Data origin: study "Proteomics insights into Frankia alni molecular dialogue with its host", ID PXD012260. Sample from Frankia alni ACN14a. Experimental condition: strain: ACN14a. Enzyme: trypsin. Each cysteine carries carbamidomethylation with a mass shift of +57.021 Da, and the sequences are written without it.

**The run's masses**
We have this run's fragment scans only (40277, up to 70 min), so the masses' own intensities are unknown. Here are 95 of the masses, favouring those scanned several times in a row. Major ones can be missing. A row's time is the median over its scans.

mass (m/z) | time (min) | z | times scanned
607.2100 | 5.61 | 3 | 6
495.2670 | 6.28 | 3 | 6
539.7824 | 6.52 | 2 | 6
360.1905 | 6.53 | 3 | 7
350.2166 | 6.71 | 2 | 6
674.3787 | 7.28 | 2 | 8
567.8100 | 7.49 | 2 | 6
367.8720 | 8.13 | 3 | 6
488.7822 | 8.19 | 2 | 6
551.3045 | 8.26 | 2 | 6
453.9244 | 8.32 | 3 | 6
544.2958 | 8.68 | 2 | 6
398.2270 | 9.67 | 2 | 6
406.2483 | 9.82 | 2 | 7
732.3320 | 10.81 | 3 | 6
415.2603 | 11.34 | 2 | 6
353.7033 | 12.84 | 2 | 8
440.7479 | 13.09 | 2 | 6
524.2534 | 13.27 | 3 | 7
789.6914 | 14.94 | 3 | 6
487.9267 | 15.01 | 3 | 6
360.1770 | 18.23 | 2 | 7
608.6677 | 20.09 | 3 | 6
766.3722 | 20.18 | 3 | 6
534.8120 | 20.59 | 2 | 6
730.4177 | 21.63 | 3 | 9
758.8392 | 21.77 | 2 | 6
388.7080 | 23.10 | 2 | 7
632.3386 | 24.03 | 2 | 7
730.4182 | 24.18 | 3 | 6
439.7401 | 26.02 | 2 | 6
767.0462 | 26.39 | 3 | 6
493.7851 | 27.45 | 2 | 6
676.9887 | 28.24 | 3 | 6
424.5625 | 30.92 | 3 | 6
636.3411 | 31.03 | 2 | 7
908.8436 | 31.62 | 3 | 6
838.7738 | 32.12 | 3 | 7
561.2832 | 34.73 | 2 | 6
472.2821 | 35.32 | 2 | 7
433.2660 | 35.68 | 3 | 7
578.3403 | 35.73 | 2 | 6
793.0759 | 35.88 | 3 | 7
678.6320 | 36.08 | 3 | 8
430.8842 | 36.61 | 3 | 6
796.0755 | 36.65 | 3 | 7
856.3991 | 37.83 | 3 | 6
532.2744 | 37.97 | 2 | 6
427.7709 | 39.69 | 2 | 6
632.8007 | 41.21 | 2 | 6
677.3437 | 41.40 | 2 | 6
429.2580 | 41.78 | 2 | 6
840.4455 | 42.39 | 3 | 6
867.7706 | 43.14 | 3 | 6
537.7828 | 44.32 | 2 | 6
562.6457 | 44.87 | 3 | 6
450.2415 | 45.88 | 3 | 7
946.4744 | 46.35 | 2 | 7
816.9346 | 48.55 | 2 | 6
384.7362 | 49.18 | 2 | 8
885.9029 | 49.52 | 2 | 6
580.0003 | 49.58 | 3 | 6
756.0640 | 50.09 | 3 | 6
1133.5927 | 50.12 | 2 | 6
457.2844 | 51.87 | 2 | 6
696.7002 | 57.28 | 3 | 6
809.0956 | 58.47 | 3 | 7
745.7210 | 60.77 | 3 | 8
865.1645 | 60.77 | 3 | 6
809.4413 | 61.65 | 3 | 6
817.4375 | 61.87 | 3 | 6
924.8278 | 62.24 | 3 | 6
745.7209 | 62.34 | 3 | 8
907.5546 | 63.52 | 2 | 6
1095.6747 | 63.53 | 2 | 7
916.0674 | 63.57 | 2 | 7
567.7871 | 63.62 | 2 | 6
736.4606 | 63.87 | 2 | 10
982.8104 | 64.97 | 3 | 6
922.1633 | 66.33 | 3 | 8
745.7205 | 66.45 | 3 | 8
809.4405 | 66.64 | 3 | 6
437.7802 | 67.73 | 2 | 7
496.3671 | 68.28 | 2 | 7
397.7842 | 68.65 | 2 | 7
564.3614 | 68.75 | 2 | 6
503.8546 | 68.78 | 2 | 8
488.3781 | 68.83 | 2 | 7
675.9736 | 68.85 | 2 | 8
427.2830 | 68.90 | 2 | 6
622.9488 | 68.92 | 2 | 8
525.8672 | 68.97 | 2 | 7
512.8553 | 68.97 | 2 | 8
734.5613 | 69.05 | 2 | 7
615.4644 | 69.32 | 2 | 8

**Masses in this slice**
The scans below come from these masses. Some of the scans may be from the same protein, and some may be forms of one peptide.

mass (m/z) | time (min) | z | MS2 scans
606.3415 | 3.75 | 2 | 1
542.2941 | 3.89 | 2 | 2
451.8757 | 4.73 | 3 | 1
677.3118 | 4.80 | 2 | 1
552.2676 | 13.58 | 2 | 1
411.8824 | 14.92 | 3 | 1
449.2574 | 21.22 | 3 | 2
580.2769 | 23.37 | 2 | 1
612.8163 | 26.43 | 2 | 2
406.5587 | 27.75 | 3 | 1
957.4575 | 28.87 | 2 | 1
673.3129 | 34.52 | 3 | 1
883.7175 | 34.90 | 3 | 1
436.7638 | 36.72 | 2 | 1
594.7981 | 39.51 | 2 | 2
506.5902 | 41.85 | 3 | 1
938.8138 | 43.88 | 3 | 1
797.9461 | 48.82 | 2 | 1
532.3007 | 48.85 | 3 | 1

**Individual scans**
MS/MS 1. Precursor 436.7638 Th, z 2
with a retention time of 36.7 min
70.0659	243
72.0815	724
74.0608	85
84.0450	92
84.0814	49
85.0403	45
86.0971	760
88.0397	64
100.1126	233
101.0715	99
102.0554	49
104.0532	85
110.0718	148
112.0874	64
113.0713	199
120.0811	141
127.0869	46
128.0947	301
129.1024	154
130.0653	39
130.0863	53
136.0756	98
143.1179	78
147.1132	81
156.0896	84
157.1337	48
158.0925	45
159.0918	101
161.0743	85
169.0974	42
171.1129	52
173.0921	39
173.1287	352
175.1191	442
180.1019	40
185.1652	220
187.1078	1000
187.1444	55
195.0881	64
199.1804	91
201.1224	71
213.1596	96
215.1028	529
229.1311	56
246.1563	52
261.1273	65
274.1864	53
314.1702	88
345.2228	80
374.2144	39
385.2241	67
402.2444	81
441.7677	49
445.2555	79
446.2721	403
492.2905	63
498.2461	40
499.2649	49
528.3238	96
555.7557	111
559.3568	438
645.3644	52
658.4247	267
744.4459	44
Proposed peptides:
1) DVVLTVAR | near certain
From: CRISPR-associated protein (FRAAL0453, Q0RTH0)
Assignments: imm. V (72.08), imm. T (74.06), imm. L/I (86.10), a(1) (88.04), imm. R-NH3 (112.09), int(VA-CO) (143.12), y(1)-NH3 (158.09), int(VA) (171.11), int(TV-CO) (173.13), y(1) (175.12), int(VL-CO) (185.17), a(2) (187.11), int(TV) (201.12), int(VL) (213.16), b(2) (215.10), y(2)-NH3 (229.13), y(2) (246.16), b(3) (314.17), y(3) (345.22), y(4) (446.27), y(5) (559.36), y(6) (658.42)

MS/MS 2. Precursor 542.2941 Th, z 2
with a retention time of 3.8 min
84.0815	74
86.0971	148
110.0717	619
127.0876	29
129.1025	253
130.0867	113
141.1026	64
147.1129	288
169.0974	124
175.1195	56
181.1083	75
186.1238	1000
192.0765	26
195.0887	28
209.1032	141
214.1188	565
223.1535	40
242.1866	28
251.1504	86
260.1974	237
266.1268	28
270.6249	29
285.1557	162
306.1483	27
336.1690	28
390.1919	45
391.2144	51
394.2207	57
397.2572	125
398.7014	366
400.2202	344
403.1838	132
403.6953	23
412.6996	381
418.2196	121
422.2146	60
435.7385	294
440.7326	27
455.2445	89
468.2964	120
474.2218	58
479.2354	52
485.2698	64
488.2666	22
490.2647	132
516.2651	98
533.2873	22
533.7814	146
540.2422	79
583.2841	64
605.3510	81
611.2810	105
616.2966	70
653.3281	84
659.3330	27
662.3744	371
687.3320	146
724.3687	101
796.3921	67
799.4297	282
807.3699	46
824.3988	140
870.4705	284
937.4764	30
Proposed peptides:
1) NVAHGHAHIK | near certain
From: Small ribosomal subunit protein uS11 (rpsK, Q0RRP5)
Assignments: imm. K-NH3 (84.08), imm. L/I (86.10), imm. H (110.07), y(1)-H2O (129.10), y(1)-NH3 (130.09), y(1) (147.11), int(AH-CO) (181.11), a(2) (186.12), int(HG) (195.09), int(AH) (209.10), b(2) (214.12), int(HI-CO) (223.15), y(2)-H2O (242.19), int(HI) (251.15), y(2) (260.20), int(AHG) (266.13), b(3) (285.16), a(4) (394.22), y(3) (397.26), y(7)²⁺ (400.22), int(AHGH) (403.18), b(8)-H2O²⁺ (403.70), b(8)²⁺ (412.70), b(4) (422.21), y(8)²⁺ (435.74), y(4) (468.30), b(5) (479.24), y(9)²⁺ (485.27), p-H2O²⁺ (533.29), p-NH3²⁺ (533.78), y(5) (605.35), b(6) (616.30), a(7) (659.33), y(6) (662.37), b(7) (687.33), a(8) (796.39), y(7) (799.43), b(8)-NH3 (807.37), b(8) (824.40), y(8) (870.47), b(9) (937.48)

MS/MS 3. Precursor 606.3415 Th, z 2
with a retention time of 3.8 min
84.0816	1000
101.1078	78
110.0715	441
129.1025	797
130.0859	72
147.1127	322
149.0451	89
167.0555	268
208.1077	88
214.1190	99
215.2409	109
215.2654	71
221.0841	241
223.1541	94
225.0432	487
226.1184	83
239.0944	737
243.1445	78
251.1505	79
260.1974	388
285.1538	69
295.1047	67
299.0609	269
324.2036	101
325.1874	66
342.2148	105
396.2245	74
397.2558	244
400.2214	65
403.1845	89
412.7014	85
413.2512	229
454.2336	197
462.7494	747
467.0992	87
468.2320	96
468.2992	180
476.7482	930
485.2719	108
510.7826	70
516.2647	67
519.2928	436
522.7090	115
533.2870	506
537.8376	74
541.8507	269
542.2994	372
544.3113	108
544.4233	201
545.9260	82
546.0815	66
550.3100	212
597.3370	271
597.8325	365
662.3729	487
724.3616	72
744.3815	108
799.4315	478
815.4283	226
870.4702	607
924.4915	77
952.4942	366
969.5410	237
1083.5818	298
Against scan 2, the neutral mass is about 128.09 Da heavier. Shared peaks include that scan's y(2), y(3), y(4), y(6), y(7), y(7)²⁺, y(8) and y(9)²⁺. Moved by the same mass: scan 2's b(2) to 342.21 (b(3) here), b(3) to 413.25 (b(4) here), b(4) to 550.31 (b(5) here), b(6) to 744.38 (b(7) here), b(7) to 815.43 (b(8) here).
Proposed peptides:
1) KNVAHGHAHIK | near certain
From: Small ribosomal subunit protein uS11 (rpsK, Q0RRP5)
Assignments: imm. K-NH3 (84.08), a(1) (101.11), imm. H (110.07), y(1)-H2O (129.10), y(1)-NH3 (130.09), y(1) (147.11), int(NV) (214.12), int(HI-CO) (223.15), b(2)-NH3 (226.12), b(2) (243.14), int(HI) (251.15), y(2) (260.20), int(NVA) (285.15), b(3)-H2O (324.20), b(3)-NH3 (325.19), b(3) (342.21), b(4)-NH3 (396.22), y(3) (397.26), y(7)²⁺ (400.22), int(AHGH) (403.18), b(4) (413.25), b(9)-NH3²⁺ (468.23), y(4) (468.30), b(9)²⁺ (476.75), y(9)²⁺ (485.27), b(10)²⁺ (533.29), y(10)²⁺ (542.30), b(5) (550.31), p-H2O²⁺ (597.34), p-NH3²⁺ (597.83), y(6) (662.37), b(7) (744.38), y(7) (799.43), b(8) (815.43), y(8) (870.47), a(9) (924.49), b(9) (952.49), y(9) (969.54), y(10) (1083.58)

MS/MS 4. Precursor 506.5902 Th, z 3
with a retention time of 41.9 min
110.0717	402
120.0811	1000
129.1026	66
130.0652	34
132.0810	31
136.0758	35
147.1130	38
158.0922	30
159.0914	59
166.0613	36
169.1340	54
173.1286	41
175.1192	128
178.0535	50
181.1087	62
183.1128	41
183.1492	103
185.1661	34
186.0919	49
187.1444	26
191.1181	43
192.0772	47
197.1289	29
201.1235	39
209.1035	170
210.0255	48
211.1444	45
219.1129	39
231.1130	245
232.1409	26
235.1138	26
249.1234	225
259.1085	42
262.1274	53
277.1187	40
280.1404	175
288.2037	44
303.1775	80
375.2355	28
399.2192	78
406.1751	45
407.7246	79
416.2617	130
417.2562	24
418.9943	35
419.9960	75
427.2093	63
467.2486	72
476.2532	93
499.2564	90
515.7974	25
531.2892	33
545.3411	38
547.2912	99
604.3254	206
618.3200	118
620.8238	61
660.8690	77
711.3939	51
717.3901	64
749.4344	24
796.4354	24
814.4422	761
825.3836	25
Proposed peptides:
1) EFFAAHPVSDLAGR with an M+1 precursor | near certain
From: Formate dehydrogenase (C-terminal) (FRAAL2445, Q0RN02)
Assignments: imm. H (110.07), imm. F (120.08), y(1)-NH3 (158.09), int(PV-CO) (169.13), y(1) (175.12), int(AH-CO) (181.11), int(FA-CO) (191.12), int(PV) (197.13), int(AH) (209.10), int(FA) (219.11), y(2) (232.14), a(2) (249.12), b(2)-H2O (259.11), b(2) (277.12), int(AAH) (280.14), y(3) (303.18), b(3)-H2O (406.18), y(8)²⁺ (407.72), y(4) (416.26), int(FAAH) (427.21), y(9)-H2O²⁺ (467.25), y(9)²⁺ (476.25), y(5) (531.29), y(11)²⁺ (547.29), y(6) (618.32), y(12)²⁺ (620.82), y(7) (717.39), y(8)-H2O (796.44), y(8) (814.44)

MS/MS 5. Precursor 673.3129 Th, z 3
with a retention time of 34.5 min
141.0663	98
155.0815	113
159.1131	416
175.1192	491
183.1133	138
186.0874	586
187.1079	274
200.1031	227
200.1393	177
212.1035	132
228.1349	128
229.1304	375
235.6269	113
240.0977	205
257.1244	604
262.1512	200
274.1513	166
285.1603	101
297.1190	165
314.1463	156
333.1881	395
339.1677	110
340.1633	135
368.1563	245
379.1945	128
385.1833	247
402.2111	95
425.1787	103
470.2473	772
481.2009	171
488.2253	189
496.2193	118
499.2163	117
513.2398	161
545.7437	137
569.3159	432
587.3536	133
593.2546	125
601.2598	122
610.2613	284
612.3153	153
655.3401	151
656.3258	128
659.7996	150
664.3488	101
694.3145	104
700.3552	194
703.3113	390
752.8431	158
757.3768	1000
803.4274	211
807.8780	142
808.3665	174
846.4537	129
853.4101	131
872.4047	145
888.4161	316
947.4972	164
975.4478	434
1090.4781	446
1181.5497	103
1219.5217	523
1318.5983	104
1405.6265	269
Proposed peptides:
1) AGGAQQVSVEDSMGMVHASR with an M+1 precursor | near certain
From: Formate dehydrogenase (C-terminal) (FRAAL2445, Q0RN02)
Assignments: int(VS-CO) (159.11), y(1) (175.12), b(3) (186.09), int(VS) (187.11), int(AQ) (200.10), int(QV-CO) (200.14), int(QV) (228.13), a(4) (229.13), y(4)²⁺ (235.63), b(4) (257.12), y(2) (262.15), y(5)²⁺ (285.16), int(GGAQ) (314.15), y(3) (333.19), b(5)-NH3 (368.16), y(7)²⁺ (379.19), b(5) (385.18), y(4) (470.25), y(9)²⁺ (488.23), b(6)-NH3 (496.22), b(6) (513.24), y(10)²⁺ (545.74), y(5) (569.32), y(11)-H2O²⁺ (601.26), y(11)²⁺ (610.26), b(7) (612.32), y(12)²⁺ (659.80), y(13)-H2O²⁺ (694.31), y(6) (700.36), y(13)²⁺ (703.31), y(14)²⁺ (752.84), y(7) (757.38), y(15)-H2O²⁺ (807.88), y(15)-NH3²⁺ (808.37), y(16)-NH3²⁺ (872.40), y(8) (888.42), y(9) (975.45), y(10) (1090.48), y(11) (1219.52), y(12) (1318.60), y(13) (1405.63)

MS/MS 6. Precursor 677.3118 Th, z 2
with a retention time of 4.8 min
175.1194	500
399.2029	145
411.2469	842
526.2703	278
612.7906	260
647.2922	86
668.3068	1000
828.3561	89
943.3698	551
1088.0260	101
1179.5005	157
Proposed peptides:
1) EQSPDRDDHVR | near certain
From: TetR-family transcriptional regulator (FRAAL0235, Q0RU31)
Assignments: y(1) (175.12), y(6)²⁺ (399.20), y(3) (411.25), y(4) (526.27), y(10)²⁺ (612.79), p-H2O²⁺ (668.31), b(7) (828.36), b(8) (943.37), b(10) (1179.50)

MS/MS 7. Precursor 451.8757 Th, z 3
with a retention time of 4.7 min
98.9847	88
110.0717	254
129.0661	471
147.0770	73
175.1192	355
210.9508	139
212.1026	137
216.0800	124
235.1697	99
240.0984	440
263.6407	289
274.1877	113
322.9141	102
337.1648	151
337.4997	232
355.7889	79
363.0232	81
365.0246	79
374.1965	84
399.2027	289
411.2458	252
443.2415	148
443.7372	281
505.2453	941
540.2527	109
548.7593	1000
Same neutral mass as scan 6, in a different charge state and at about the same time. Recurring here: that scan's y(1), y(3) and y(6)²⁺.
Proposed peptides:
1) EQSPDRDDHVR | near certain
From: TetR-family transcriptional regulator (FRAAL0235, Q0RU31)
Assignments: imm. H (110.07), y(1) (175.12), b(2)-H2O (240.10), y(4)²⁺ (263.64), y(2) (274.19), y(8)³⁺ (337.16), y(6)²⁺ (399.20), y(3) (411.25), y(8)²⁺ (505.25), y(9)-NH3²⁺ (540.25), y(9)²⁺ (548.76)

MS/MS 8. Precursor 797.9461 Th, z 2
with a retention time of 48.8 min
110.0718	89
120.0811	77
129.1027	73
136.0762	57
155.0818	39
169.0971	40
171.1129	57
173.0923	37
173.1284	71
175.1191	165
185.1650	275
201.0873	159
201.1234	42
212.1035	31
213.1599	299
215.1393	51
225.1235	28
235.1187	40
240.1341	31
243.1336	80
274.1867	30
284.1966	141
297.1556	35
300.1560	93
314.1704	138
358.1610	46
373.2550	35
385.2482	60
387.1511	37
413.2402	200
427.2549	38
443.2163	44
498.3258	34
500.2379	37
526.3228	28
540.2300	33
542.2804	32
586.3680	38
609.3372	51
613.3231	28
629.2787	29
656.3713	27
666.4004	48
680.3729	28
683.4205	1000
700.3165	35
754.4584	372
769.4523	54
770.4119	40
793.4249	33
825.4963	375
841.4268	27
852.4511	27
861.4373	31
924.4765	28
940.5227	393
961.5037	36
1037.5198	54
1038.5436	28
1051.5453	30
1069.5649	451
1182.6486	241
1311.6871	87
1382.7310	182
Proposed peptides:
1) LVAELEDAAPGGVVVR | near certain
From: CRISPR-associated protein (FRAAL0453, Q0RTH0)
Assignments: int(PG) (155.08), int(AP) (169.10), int(VA) (171.11), int(AE-CO) (173.09), y(1) (175.12), a(2) (185.17), int(AE) (201.09), int(PGG) (212.10), b(2) (213.16), int(EL-CO) (215.14), int(EL-H2O) (225.12), int(AAP) (240.13), int(EL) (243.13), y(2) (274.19), b(3) (284.20), int(AAPG) (297.16), int(VAE) (300.16), int(AEL) (314.17), int(LED) (358.16), y(3) (373.26), int(EDAA) (387.15), b(4) (413.24), int(AELE) (443.22), a(5) (498.33), b(5) (526.32), y(6) (586.37), y(7)-NH3 (666.40), y(7) (683.42), y(8) (754.46), y(9) (825.50), b(8) (841.43), y(10) (940.52), y(11)-H2O (1051.55), y(11) (1069.56), y(12) (1182.65), y(13) (1311.69), y(14) (1382.73)

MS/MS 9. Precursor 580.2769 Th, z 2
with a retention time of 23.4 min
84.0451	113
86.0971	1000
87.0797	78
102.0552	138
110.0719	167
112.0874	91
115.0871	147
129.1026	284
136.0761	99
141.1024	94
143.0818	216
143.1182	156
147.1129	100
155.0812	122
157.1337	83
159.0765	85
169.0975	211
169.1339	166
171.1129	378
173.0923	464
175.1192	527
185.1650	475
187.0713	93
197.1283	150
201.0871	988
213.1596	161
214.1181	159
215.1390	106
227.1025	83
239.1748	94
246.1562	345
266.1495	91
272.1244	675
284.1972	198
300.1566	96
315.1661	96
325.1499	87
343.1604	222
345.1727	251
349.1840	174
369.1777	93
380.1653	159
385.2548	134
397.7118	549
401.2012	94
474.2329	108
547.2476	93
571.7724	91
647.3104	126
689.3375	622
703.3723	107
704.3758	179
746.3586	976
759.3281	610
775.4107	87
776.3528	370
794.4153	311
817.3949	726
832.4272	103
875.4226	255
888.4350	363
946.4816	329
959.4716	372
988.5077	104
Proposed peptides:
1) AEAAAGPGWSSR | near certain
From: CRISPR-associated protein (FRAAL0453, Q0RTH0)
Assignments: imm. E-H2O (84.05), imm. E (102.06), imm. R-NH3 (112.09), int(AA-CO) (115.09), int(AA) (143.08), int(GP) (155.08), a(2) (173.09), y(1) (175.12), b(2) (201.09), int(AAA) (214.12), b(3) (272.12), a(4) (315.17), b(4)-H2O (325.15), b(4) (343.16), y(6)²⁺ (345.17), y(3) (349.18), y(6) (689.34), y(7) (746.36), y(8) (817.39), y(9) (888.44), y(10) (959.47)
Probably co-isolated: VALVEQSQER [z=2] - b(2) (171.11), b(3) (284.20), y(5) (647.31), y(6) (776.35), y(7) (875.42), y(8) (988.51)

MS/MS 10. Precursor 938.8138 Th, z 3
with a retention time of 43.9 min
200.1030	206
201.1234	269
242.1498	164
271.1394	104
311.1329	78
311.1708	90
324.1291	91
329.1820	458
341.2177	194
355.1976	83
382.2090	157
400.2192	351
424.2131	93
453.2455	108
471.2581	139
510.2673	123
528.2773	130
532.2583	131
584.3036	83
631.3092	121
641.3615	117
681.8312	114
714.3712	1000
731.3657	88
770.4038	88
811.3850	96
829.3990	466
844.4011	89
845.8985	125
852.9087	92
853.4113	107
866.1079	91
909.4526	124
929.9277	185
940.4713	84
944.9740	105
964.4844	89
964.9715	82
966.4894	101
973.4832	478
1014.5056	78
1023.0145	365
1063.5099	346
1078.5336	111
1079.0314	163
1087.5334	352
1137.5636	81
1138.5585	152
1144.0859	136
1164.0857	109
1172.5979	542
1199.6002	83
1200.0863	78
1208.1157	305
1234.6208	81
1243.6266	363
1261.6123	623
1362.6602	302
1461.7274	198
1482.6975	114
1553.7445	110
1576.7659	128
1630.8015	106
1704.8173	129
Proposed peptides:
1) SLQAAGLEVGAIQDVTPTPHN(deam)GCRPPK | near certain
From: Small ribosomal subunit protein uS11 (rpsK, Q0RRP5)
Assignments: int(QA) (200.10), b(2) (201.12), int(LQ) (242.15), int(QAA) (271.14), b(3)-H2O (311.17), b(3) (329.18), y(3) (341.22), b(4)-H2O (382.21), b(4) (400.22), b(5)-H2O (453.25), b(5) (471.26), b(6)-H2O (510.27), b(6) (528.28), y(9)²⁺ (532.26), y(11)²⁺ (631.31), b(7) (641.36), y(12)²⁺ (681.83), y(6) (714.37), y(13)²⁺ (731.37), b(8) (770.40), y(7) (829.40), y(15)-NH3²⁺ (844.40), y(15)²⁺ (852.91), y(15)²⁺+i (853.41), y(16)²⁺ (909.45), y(17)²⁺ (944.97), y(18)-H2O²⁺ (964.48), y(18)-NH3²⁺ (964.97), y(18)²⁺ (973.48), y(19)-NH3²⁺ (1014.51), y(19)²⁺ (1023.01), y(9) (1063.51), y(20)-H2O²⁺ (1078.53), y(20)-NH3²⁺ (1079.03), y(20)²⁺ (1087.53), y(21)²⁺ (1144.09), y(22)-NH3²⁺ (1164.09), y(22)²⁺ (1172.60), y(23)-NH3²⁺ (1199.60), y(23)²⁺ (1208.12), y(24)-H2O²⁺ (1234.62), y(24)²⁺ (1243.63), y(11) (1261.61), y(12) (1362.66), y(13) (1461.73), y(14) (1576.77), y(15) (1704.82)

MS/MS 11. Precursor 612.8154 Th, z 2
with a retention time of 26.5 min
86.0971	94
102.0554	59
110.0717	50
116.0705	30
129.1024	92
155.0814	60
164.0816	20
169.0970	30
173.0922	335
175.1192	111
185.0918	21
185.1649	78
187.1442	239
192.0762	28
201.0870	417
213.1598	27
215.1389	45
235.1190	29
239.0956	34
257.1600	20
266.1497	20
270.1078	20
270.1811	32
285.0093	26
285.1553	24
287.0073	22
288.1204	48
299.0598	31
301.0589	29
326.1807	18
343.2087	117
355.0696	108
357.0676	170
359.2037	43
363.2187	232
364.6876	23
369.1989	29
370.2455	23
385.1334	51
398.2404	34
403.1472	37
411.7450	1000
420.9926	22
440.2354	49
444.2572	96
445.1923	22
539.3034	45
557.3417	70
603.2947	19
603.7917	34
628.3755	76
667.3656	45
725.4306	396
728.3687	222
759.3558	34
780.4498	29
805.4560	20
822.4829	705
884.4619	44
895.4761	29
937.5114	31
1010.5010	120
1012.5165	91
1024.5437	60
Proposed peptides:
1) AESDPPALTPAR | near certain
From: CRISPR-associated protein (FRAAL0453, Q0RTH0)
Assignments: imm. L/I (86.10), imm. E (102.06), int(PA) (169.10), a(2) (173.09), y(1) (175.12), b(2) (201.09), int(PPA) (266.15), b(3)-H2O (270.11), b(3) (288.12), y(3)-NH3 (326.18), y(3) (343.21), y(7)²⁺ (363.22), b(4)-H2O (385.13), b(4) (403.15), y(8)²⁺ (411.75), y(4) (444.26), y(5) (557.34), y(6) (628.38), y(7) (725.43), y(8)-NH3 (805.46), y(8) (822.48), y(9) (937.51), y(10) (1024.54)
Probably co-isolated: TIDDLQVAGHR [z=2] - b(2) (215.14), y(3) (369.20), y(4) (440.24), b(4) (445.19), y(5) (539.30), y(6) (667.37), y(7) (780.45), y(8) (895.48), y(9) (1010.50)

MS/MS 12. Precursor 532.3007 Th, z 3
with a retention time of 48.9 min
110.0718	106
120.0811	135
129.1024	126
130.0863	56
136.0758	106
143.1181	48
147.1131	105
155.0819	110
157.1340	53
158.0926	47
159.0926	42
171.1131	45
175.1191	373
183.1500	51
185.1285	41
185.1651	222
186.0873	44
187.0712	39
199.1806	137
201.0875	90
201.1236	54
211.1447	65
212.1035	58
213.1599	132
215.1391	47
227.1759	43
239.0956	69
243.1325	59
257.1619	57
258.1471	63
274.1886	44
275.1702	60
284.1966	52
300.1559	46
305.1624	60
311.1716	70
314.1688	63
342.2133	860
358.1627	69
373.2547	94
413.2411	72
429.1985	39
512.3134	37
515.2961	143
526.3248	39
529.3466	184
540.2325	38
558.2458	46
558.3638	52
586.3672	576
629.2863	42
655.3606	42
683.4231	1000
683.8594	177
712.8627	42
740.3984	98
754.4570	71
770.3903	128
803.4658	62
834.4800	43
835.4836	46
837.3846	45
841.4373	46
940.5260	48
Same neutral mass as scan 8, at another charge and at about the same time. Shared peaks include scan 8's b(8), y(1), y(2), y(3), y(6), y(7), y(8) and y(10).
Proposed peptides:
1) LVAELEDAAPGGVVVR | near certain
From: CRISPR-associated protein (FRAAL0453, Q0RTH0)
Assignments: int(VA-CO) (143.12), int(PG) (155.08), y(1)-NH3 (158.09), int(VA) (171.11), y(1) (175.12), a(2) (185.17), int(DA) (187.07), int(AE) (201.09), int(PGG) (212.10), b(2) (213.16), int(EL-CO) (215.14), int(EL) (243.13), y(2)-NH3 (257.16), y(2) (274.19), b(3) (284.20), int(VAE) (300.16), int(PGGV) (311.17), int(AEL) (314.17), y(7)²⁺ (342.21), int(LED) (358.16), y(3) (373.25), b(4) (413.24), int(LEDA) (429.20), y(5)-NH3 (512.31), b(5) (526.32), y(5) (529.35), y(6) (586.37), b(6) (655.36), y(7) (683.42), y(8) (754.46), b(7) (770.39), b(8) (841.44), y(10) (940.53)

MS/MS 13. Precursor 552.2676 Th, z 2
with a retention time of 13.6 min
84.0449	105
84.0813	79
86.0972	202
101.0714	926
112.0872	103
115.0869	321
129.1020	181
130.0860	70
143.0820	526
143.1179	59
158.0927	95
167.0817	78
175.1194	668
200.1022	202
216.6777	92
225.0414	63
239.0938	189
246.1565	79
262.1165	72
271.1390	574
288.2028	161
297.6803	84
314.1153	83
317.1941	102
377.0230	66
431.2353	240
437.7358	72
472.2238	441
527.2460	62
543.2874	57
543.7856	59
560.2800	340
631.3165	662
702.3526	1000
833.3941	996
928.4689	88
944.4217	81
Proposed peptides:
1) AAQMAAENAAR | near certain
From: Small ribosomal subunit protein uS11 (rpsK, Q0RRP5)
Assignments: imm. E-H2O (84.04), imm. Q (101.07), imm. R-NH3 (112.09), a(2) (115.09), b(2) (143.08), y(1)-NH3 (158.09), y(1) (175.12), int(AQ) (200.10), y(2) (246.16), b(3) (271.14), y(3) (317.19), y(4) (431.24), y(9)-H2O²⁺ (472.22), y(5) (560.28), y(6) (631.32), y(7) (702.35), y(8) (833.39), y(9)-NH3 (944.42)

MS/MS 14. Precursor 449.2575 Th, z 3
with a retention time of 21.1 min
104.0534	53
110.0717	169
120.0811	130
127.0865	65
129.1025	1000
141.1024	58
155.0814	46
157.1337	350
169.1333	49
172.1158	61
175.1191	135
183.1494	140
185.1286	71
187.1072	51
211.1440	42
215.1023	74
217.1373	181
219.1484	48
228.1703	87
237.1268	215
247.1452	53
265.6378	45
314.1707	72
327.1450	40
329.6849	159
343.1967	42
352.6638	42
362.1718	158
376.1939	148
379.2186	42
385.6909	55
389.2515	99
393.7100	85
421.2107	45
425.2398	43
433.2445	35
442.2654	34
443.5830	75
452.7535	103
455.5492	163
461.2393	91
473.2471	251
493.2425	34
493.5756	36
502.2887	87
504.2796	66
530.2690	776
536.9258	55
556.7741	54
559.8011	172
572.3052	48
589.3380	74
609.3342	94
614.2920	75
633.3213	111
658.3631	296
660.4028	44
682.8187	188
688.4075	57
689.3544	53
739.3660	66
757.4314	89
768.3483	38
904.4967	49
Proposed peptides:
1) KVDVFVKGPGSGR | near certain
From: Small ribosomal subunit protein uS11 (rpsK, Q0RRP5)
Assignments: imm. F (120.08), int(GP-CO) (127.09), int(GP) (155.08), y(1) (175.12), int(VD-CO) (187.11), b(2)-NH3 (211.14), int(VD) (215.10), int(VF-CO) (219.15), b(2) (228.17), y(5)²⁺ (237.13), int(VF) (247.15), y(6)²⁺ (265.64), int(VDV) (314.17), y(7)²⁺ (329.68), b(3) (343.20), int(DVF) (362.17), y(4) (376.19), y(8)²⁺ (379.22), b(4)-NH3 (425.24), b(4) (442.27), p-NH3³⁺ (443.58), y(9)²⁺ (452.75), int(VDVF) (461.24), y(5) (473.25), y(10)²⁺ (502.29), y(6) (530.27), y(11)²⁺ (559.80), b(5)-NH3 (572.31), b(5) (589.34), y(12)²⁺ (609.33), y(7) (658.36), b(6) (688.41), y(8) (757.43), y(9) (904.50)

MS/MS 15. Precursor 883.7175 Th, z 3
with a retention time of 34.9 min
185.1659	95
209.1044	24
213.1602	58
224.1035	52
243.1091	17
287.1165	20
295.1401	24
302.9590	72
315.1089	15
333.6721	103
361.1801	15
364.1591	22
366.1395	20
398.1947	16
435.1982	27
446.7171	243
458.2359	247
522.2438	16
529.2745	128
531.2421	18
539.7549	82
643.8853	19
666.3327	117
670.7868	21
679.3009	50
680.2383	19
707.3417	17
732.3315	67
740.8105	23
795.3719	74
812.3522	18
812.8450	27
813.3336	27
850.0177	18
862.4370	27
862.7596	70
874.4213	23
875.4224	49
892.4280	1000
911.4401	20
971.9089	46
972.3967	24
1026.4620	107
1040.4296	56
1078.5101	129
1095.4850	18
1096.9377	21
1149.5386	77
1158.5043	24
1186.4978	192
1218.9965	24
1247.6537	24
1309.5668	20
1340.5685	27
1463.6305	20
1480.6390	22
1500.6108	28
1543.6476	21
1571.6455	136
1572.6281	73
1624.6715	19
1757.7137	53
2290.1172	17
Proposed peptides:
1) LVNQDHGFDCPGCAWPEHAPGER | near certain
From: Formate dehydrogenase (C-terminal) (FRAAL2445, Q0RN02)
Assignments: a(2) (185.17), int(HA) (209.10), b(2) (213.16), int(NQ) (243.11), y(6)²⁺ (333.67), y(3) (361.18), int(PEH) (364.16), y(7)²⁺ (398.19), int(PEHA) (435.20), y(8)²⁺ (446.72), y(4) (458.24), y(5) (529.27), y(9)-NH3²⁺ (531.24), y(9)²⁺ (539.75), y(6) (666.33), b(12)²⁺ (670.79), b(6) (707.34), y(13)²⁺ (732.33), y(7) (795.37), y(14)²⁺ (812.35), y(8)-H2O (874.42), y(8) (892.43), b(8) (911.44), y(17)²⁺ (971.91), b(9) (1026.46), y(18)²⁺ (1040.43), y(9) (1078.51), y(10) (1149.54), a(10) (1158.50), b(10) (1186.50), y(21)²⁺ (1219.00), y(11) (1309.57), b(12) (1340.57), y(13) (1463.63), b(13) (1500.61), a(14) (1543.65), b(14) (1571.65), b(15) (1757.71)

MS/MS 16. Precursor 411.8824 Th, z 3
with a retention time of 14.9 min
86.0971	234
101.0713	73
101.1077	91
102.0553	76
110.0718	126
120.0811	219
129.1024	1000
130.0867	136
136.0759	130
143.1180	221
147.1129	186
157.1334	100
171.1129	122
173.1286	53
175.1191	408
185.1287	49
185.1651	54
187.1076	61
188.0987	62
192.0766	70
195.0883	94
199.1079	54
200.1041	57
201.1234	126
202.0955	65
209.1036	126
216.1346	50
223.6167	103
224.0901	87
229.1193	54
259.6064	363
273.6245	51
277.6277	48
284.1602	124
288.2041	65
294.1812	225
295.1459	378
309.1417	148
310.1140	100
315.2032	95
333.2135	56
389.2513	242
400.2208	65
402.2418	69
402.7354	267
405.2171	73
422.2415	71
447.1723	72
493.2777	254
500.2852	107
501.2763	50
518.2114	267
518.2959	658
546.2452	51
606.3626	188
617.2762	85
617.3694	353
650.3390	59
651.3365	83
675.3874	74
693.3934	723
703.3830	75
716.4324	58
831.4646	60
Proposed peptides:
1) AHGHDVVETIR | near certain
From: Formate dehydrogenase (C-terminal) (FRAAL2445, Q0RN02)
Assignments: imm. L/I (86.10), imm. E (102.06), imm. H (110.07), y(1) (175.12), b(4)²⁺ (202.10), b(2) (209.10), b(5)²⁺ (259.61), y(2) (288.20), b(6)²⁺ (309.14), int(GHD) (310.11), y(3) (389.25), int(HGHD) (447.17), y(4)-H2O (500.29), b(5) (518.21), y(4) (518.30), b(6) (617.28), y(5) (617.37), y(6) (716.43), y(7) (831.46)
Probably co-isolated: KSIAQFK [z=2] - y(1) (147.11), b(2) (216.13), y(2) (294.18), y(3) (422.24), y(4) (493.28), y(5) (606.36), b(6) (675.39), y(6) (693.39)

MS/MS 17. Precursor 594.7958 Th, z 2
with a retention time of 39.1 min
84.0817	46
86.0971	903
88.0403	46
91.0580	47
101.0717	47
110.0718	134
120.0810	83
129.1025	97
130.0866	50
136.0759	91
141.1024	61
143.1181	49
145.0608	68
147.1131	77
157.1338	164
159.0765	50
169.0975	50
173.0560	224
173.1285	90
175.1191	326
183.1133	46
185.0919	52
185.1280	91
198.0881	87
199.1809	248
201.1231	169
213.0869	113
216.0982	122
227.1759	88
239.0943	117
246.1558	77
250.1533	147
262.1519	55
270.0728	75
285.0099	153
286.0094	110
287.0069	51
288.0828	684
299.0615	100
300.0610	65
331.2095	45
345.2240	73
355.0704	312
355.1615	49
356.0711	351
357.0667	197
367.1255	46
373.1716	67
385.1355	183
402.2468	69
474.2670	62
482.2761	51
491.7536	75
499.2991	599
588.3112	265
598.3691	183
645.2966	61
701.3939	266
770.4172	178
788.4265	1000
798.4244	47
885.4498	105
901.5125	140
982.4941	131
Proposed peptides:
1) DGDISLNEVAR | near certain
From: TetR-family transcriptional regulator (FRAAL0235, Q0RU31)
Assignments: imm. L/I (86.10), a(1) (88.04), a(2) (145.06), b(2) (173.06), int(IS-CO) (173.13), y(1) (175.12), int(IS-H2O) (183.11), int(IS) (201.12), y(2) (246.16), b(3)-H2O (270.07), b(3) (288.08), y(3) (345.22), int(GDIS) (373.17), y(4) (474.27), y(5) (588.31), y(6) (701.39), y(7)-H2O (770.42), y(7) (788.43), y(8) (901.51)

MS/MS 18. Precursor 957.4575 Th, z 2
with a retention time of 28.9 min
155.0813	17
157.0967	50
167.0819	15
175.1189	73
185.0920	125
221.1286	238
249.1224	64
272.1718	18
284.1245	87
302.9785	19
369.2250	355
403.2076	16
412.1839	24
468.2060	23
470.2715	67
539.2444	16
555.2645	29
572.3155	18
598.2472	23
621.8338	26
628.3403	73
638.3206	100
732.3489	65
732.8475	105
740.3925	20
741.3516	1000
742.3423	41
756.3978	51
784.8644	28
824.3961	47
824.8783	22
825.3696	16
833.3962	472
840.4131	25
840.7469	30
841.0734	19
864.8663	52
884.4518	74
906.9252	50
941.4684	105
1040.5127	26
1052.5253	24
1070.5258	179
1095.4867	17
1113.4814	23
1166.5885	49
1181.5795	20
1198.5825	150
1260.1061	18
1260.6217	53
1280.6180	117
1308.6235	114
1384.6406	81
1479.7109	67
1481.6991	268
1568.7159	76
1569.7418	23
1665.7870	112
Proposed peptides:
1) TFPSPGEQGEQQGTTPPR | near certain
From: TetR-family transcriptional regulator (FRAAL0235, Q0RU31)
Assignments: int(PG) (155.08), int(PS-CO) (157.10), int(PS-H2O) (167.08), y(1) (175.12), int(PS) (185.09), a(2) (221.13), b(2) (249.12), y(2) (272.17), int(PGE) (284.12), y(3) (369.23), int(PGEQ) (412.18), int(PSPGE) (468.21), y(4) (470.27), int(PGEQGE) (598.25), y(6) (628.34), y(14)-H2O²⁺ (732.35), y(14)-NH3²⁺ (732.85), y(14)²⁺ (741.35), y(7) (756.40), y(15)²⁺ (784.86), y(16)-H2O²⁺ (824.40), y(16)-NH3²⁺ (824.88), y(16)²⁺ (833.40), y(8) (884.45), y(17)²⁺ (906.93), y(10)-H2O (1052.53), y(10) (1070.53), y(11) (1198.58), y(13) (1384.64), y(14) (1481.70), y(15) (1568.72), y(16) (1665.79)

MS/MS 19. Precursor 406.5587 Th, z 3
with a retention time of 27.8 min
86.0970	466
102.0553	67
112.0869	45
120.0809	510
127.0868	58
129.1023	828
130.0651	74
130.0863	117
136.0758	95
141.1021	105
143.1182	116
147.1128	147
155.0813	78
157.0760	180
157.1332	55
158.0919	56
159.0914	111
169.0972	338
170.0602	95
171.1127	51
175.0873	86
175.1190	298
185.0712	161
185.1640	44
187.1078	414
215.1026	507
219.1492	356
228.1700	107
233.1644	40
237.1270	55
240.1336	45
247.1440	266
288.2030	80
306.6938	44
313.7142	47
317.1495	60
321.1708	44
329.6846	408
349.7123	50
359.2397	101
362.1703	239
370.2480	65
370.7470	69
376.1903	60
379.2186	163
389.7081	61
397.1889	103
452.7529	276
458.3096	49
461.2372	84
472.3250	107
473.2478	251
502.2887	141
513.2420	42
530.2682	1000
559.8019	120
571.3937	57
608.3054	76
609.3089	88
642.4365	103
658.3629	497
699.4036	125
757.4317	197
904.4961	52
Relative to scan 14, this peptide measures about 128.10 Da lighter. Recurring here: scan 14's y(7), y(7)²⁺, y(8), y(8)²⁺, y(9), y(9)²⁺, y(10)²⁺ and y(11)²⁺. Shifted by that mass: scan 14's b(3) to 215.10 (b(2) here), b(5) to 461.24 (b(4) here).
Proposed peptides:
1) VDVFVKGPGSGR | near certain
From: Small ribosomal subunit protein uS11 (rpsK, Q0RRP5)
Assignments: imm. R-NH3 (112.09), imm. F (120.08), int(GP-CO) (127.09), int(GP) (155.08), y(1)-NH3 (158.09), y(1) (175.12), a(2) (187.11), b(2) (215.10), int(VF-CO) (219.15), int(VK) (228.17), y(5)²⁺ (237.13), int(VF) (247.14), y(7)-NH3²⁺ (321.17), y(7)²⁺ (329.68), int(DVF) (362.17), y(4) (376.19), y(8)²⁺ (379.22), y(9)²⁺ (452.75), b(4) (461.24), y(5) (473.25), y(10)²⁺ (502.29), y(6)-NH3 (513.24), y(6) (530.27), y(11)²⁺ (559.80), y(7) (658.36), y(8) (757.43), y(9) (904.50)

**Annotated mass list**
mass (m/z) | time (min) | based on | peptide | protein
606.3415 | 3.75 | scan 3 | KNVAHGHAHIK | rpsK
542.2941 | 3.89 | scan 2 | NVAHGHAHIK | rpsK
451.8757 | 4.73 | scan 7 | EQSPDRDDHVR | TetR-family transcriptional regulator (Q0RU31)
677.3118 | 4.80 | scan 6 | EQSPDRDDHVR | TetR-family transcriptional regulator (Q0RU31)
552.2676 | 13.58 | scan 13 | AAQMAAENAAR | rpsK
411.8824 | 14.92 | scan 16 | AHGHDVVETIR | Formate dehydrogenase (C-terminal) (Q0RN02)
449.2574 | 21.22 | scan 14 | KVDVFVKGPGSGR | rpsK
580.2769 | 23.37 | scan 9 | AEAAAGPGWSSR | CRISPR-associated protein (Q0RTH0)
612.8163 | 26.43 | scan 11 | AESDPPALTPAR | CRISPR-associated protein (Q0RTH0)
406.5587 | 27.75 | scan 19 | VDVFVKGPGSGR | rpsK
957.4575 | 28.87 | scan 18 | TFPSPGEQGEQQGTTPPR | TetR-family transcriptional regulator (Q0RU31)
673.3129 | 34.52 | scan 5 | AGGAQQVSVEDSMGMVHASR with an M+1 precursor | Formate dehydrogenase (C-terminal) (Q0RN02)
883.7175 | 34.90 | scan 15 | LVNQDHGFDCPGCAWPEHAPGER | Formate dehydrogenase (C-terminal) (Q0RN02)
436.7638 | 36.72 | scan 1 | DVVLTVAR | CRISPR-associated protein (Q0RTH0)
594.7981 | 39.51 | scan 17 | DGDISLNEVAR | TetR-family transcriptional regulator (Q0RU31)
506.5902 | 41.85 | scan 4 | EFFAAHPVSDLAGR with an M+1 precursor | Formate dehydrogenase (C-terminal) (Q0RN02)
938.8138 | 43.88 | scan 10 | SLQAAGLEVGAIQDVTPTPHN(deam)GCRPPK | rpsK
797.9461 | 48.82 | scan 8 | LVAELEDAAPGGVVVR | CRISPR-associated protein (Q0RTH0)
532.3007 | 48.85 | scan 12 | LVAELEDAAPGGVVVR | CRISPR-associated protein (Q0RTH0)

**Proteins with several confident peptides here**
- Scans 1, 8, 9, 11 and 12: 4 peptides of CRISPR-associated protein (FRAAL0453, Q0RTH0). These scans cover residues 89-100, 177-188, 206-221 and 349-356 of its 490 residues.
- Scans 2, 3, 10, 13, 14 and 19: 6 peptides of Small ribosomal subunit protein uS11 (rpsK, Q0RRP5). These scans cover residues 19-29, 67-77, 86-98 and 104-130 of its 134 residues.
- Scans 4, 5, 15 and 16: 4 peptides of Formate dehydrogenase (C-terminal) (FRAAL2445, Q0RN02). These scans cover residues 52-74, 99-112, 449-459 and 529-548 of its 774 residues.
- Scans 6, 7, 17 and 18: 3 peptides of TetR-family transcriptional regulator (FRAAL0235, Q0RU31). These scans cover residues 35-45, 170-180 and 192-209 of its 214 residues.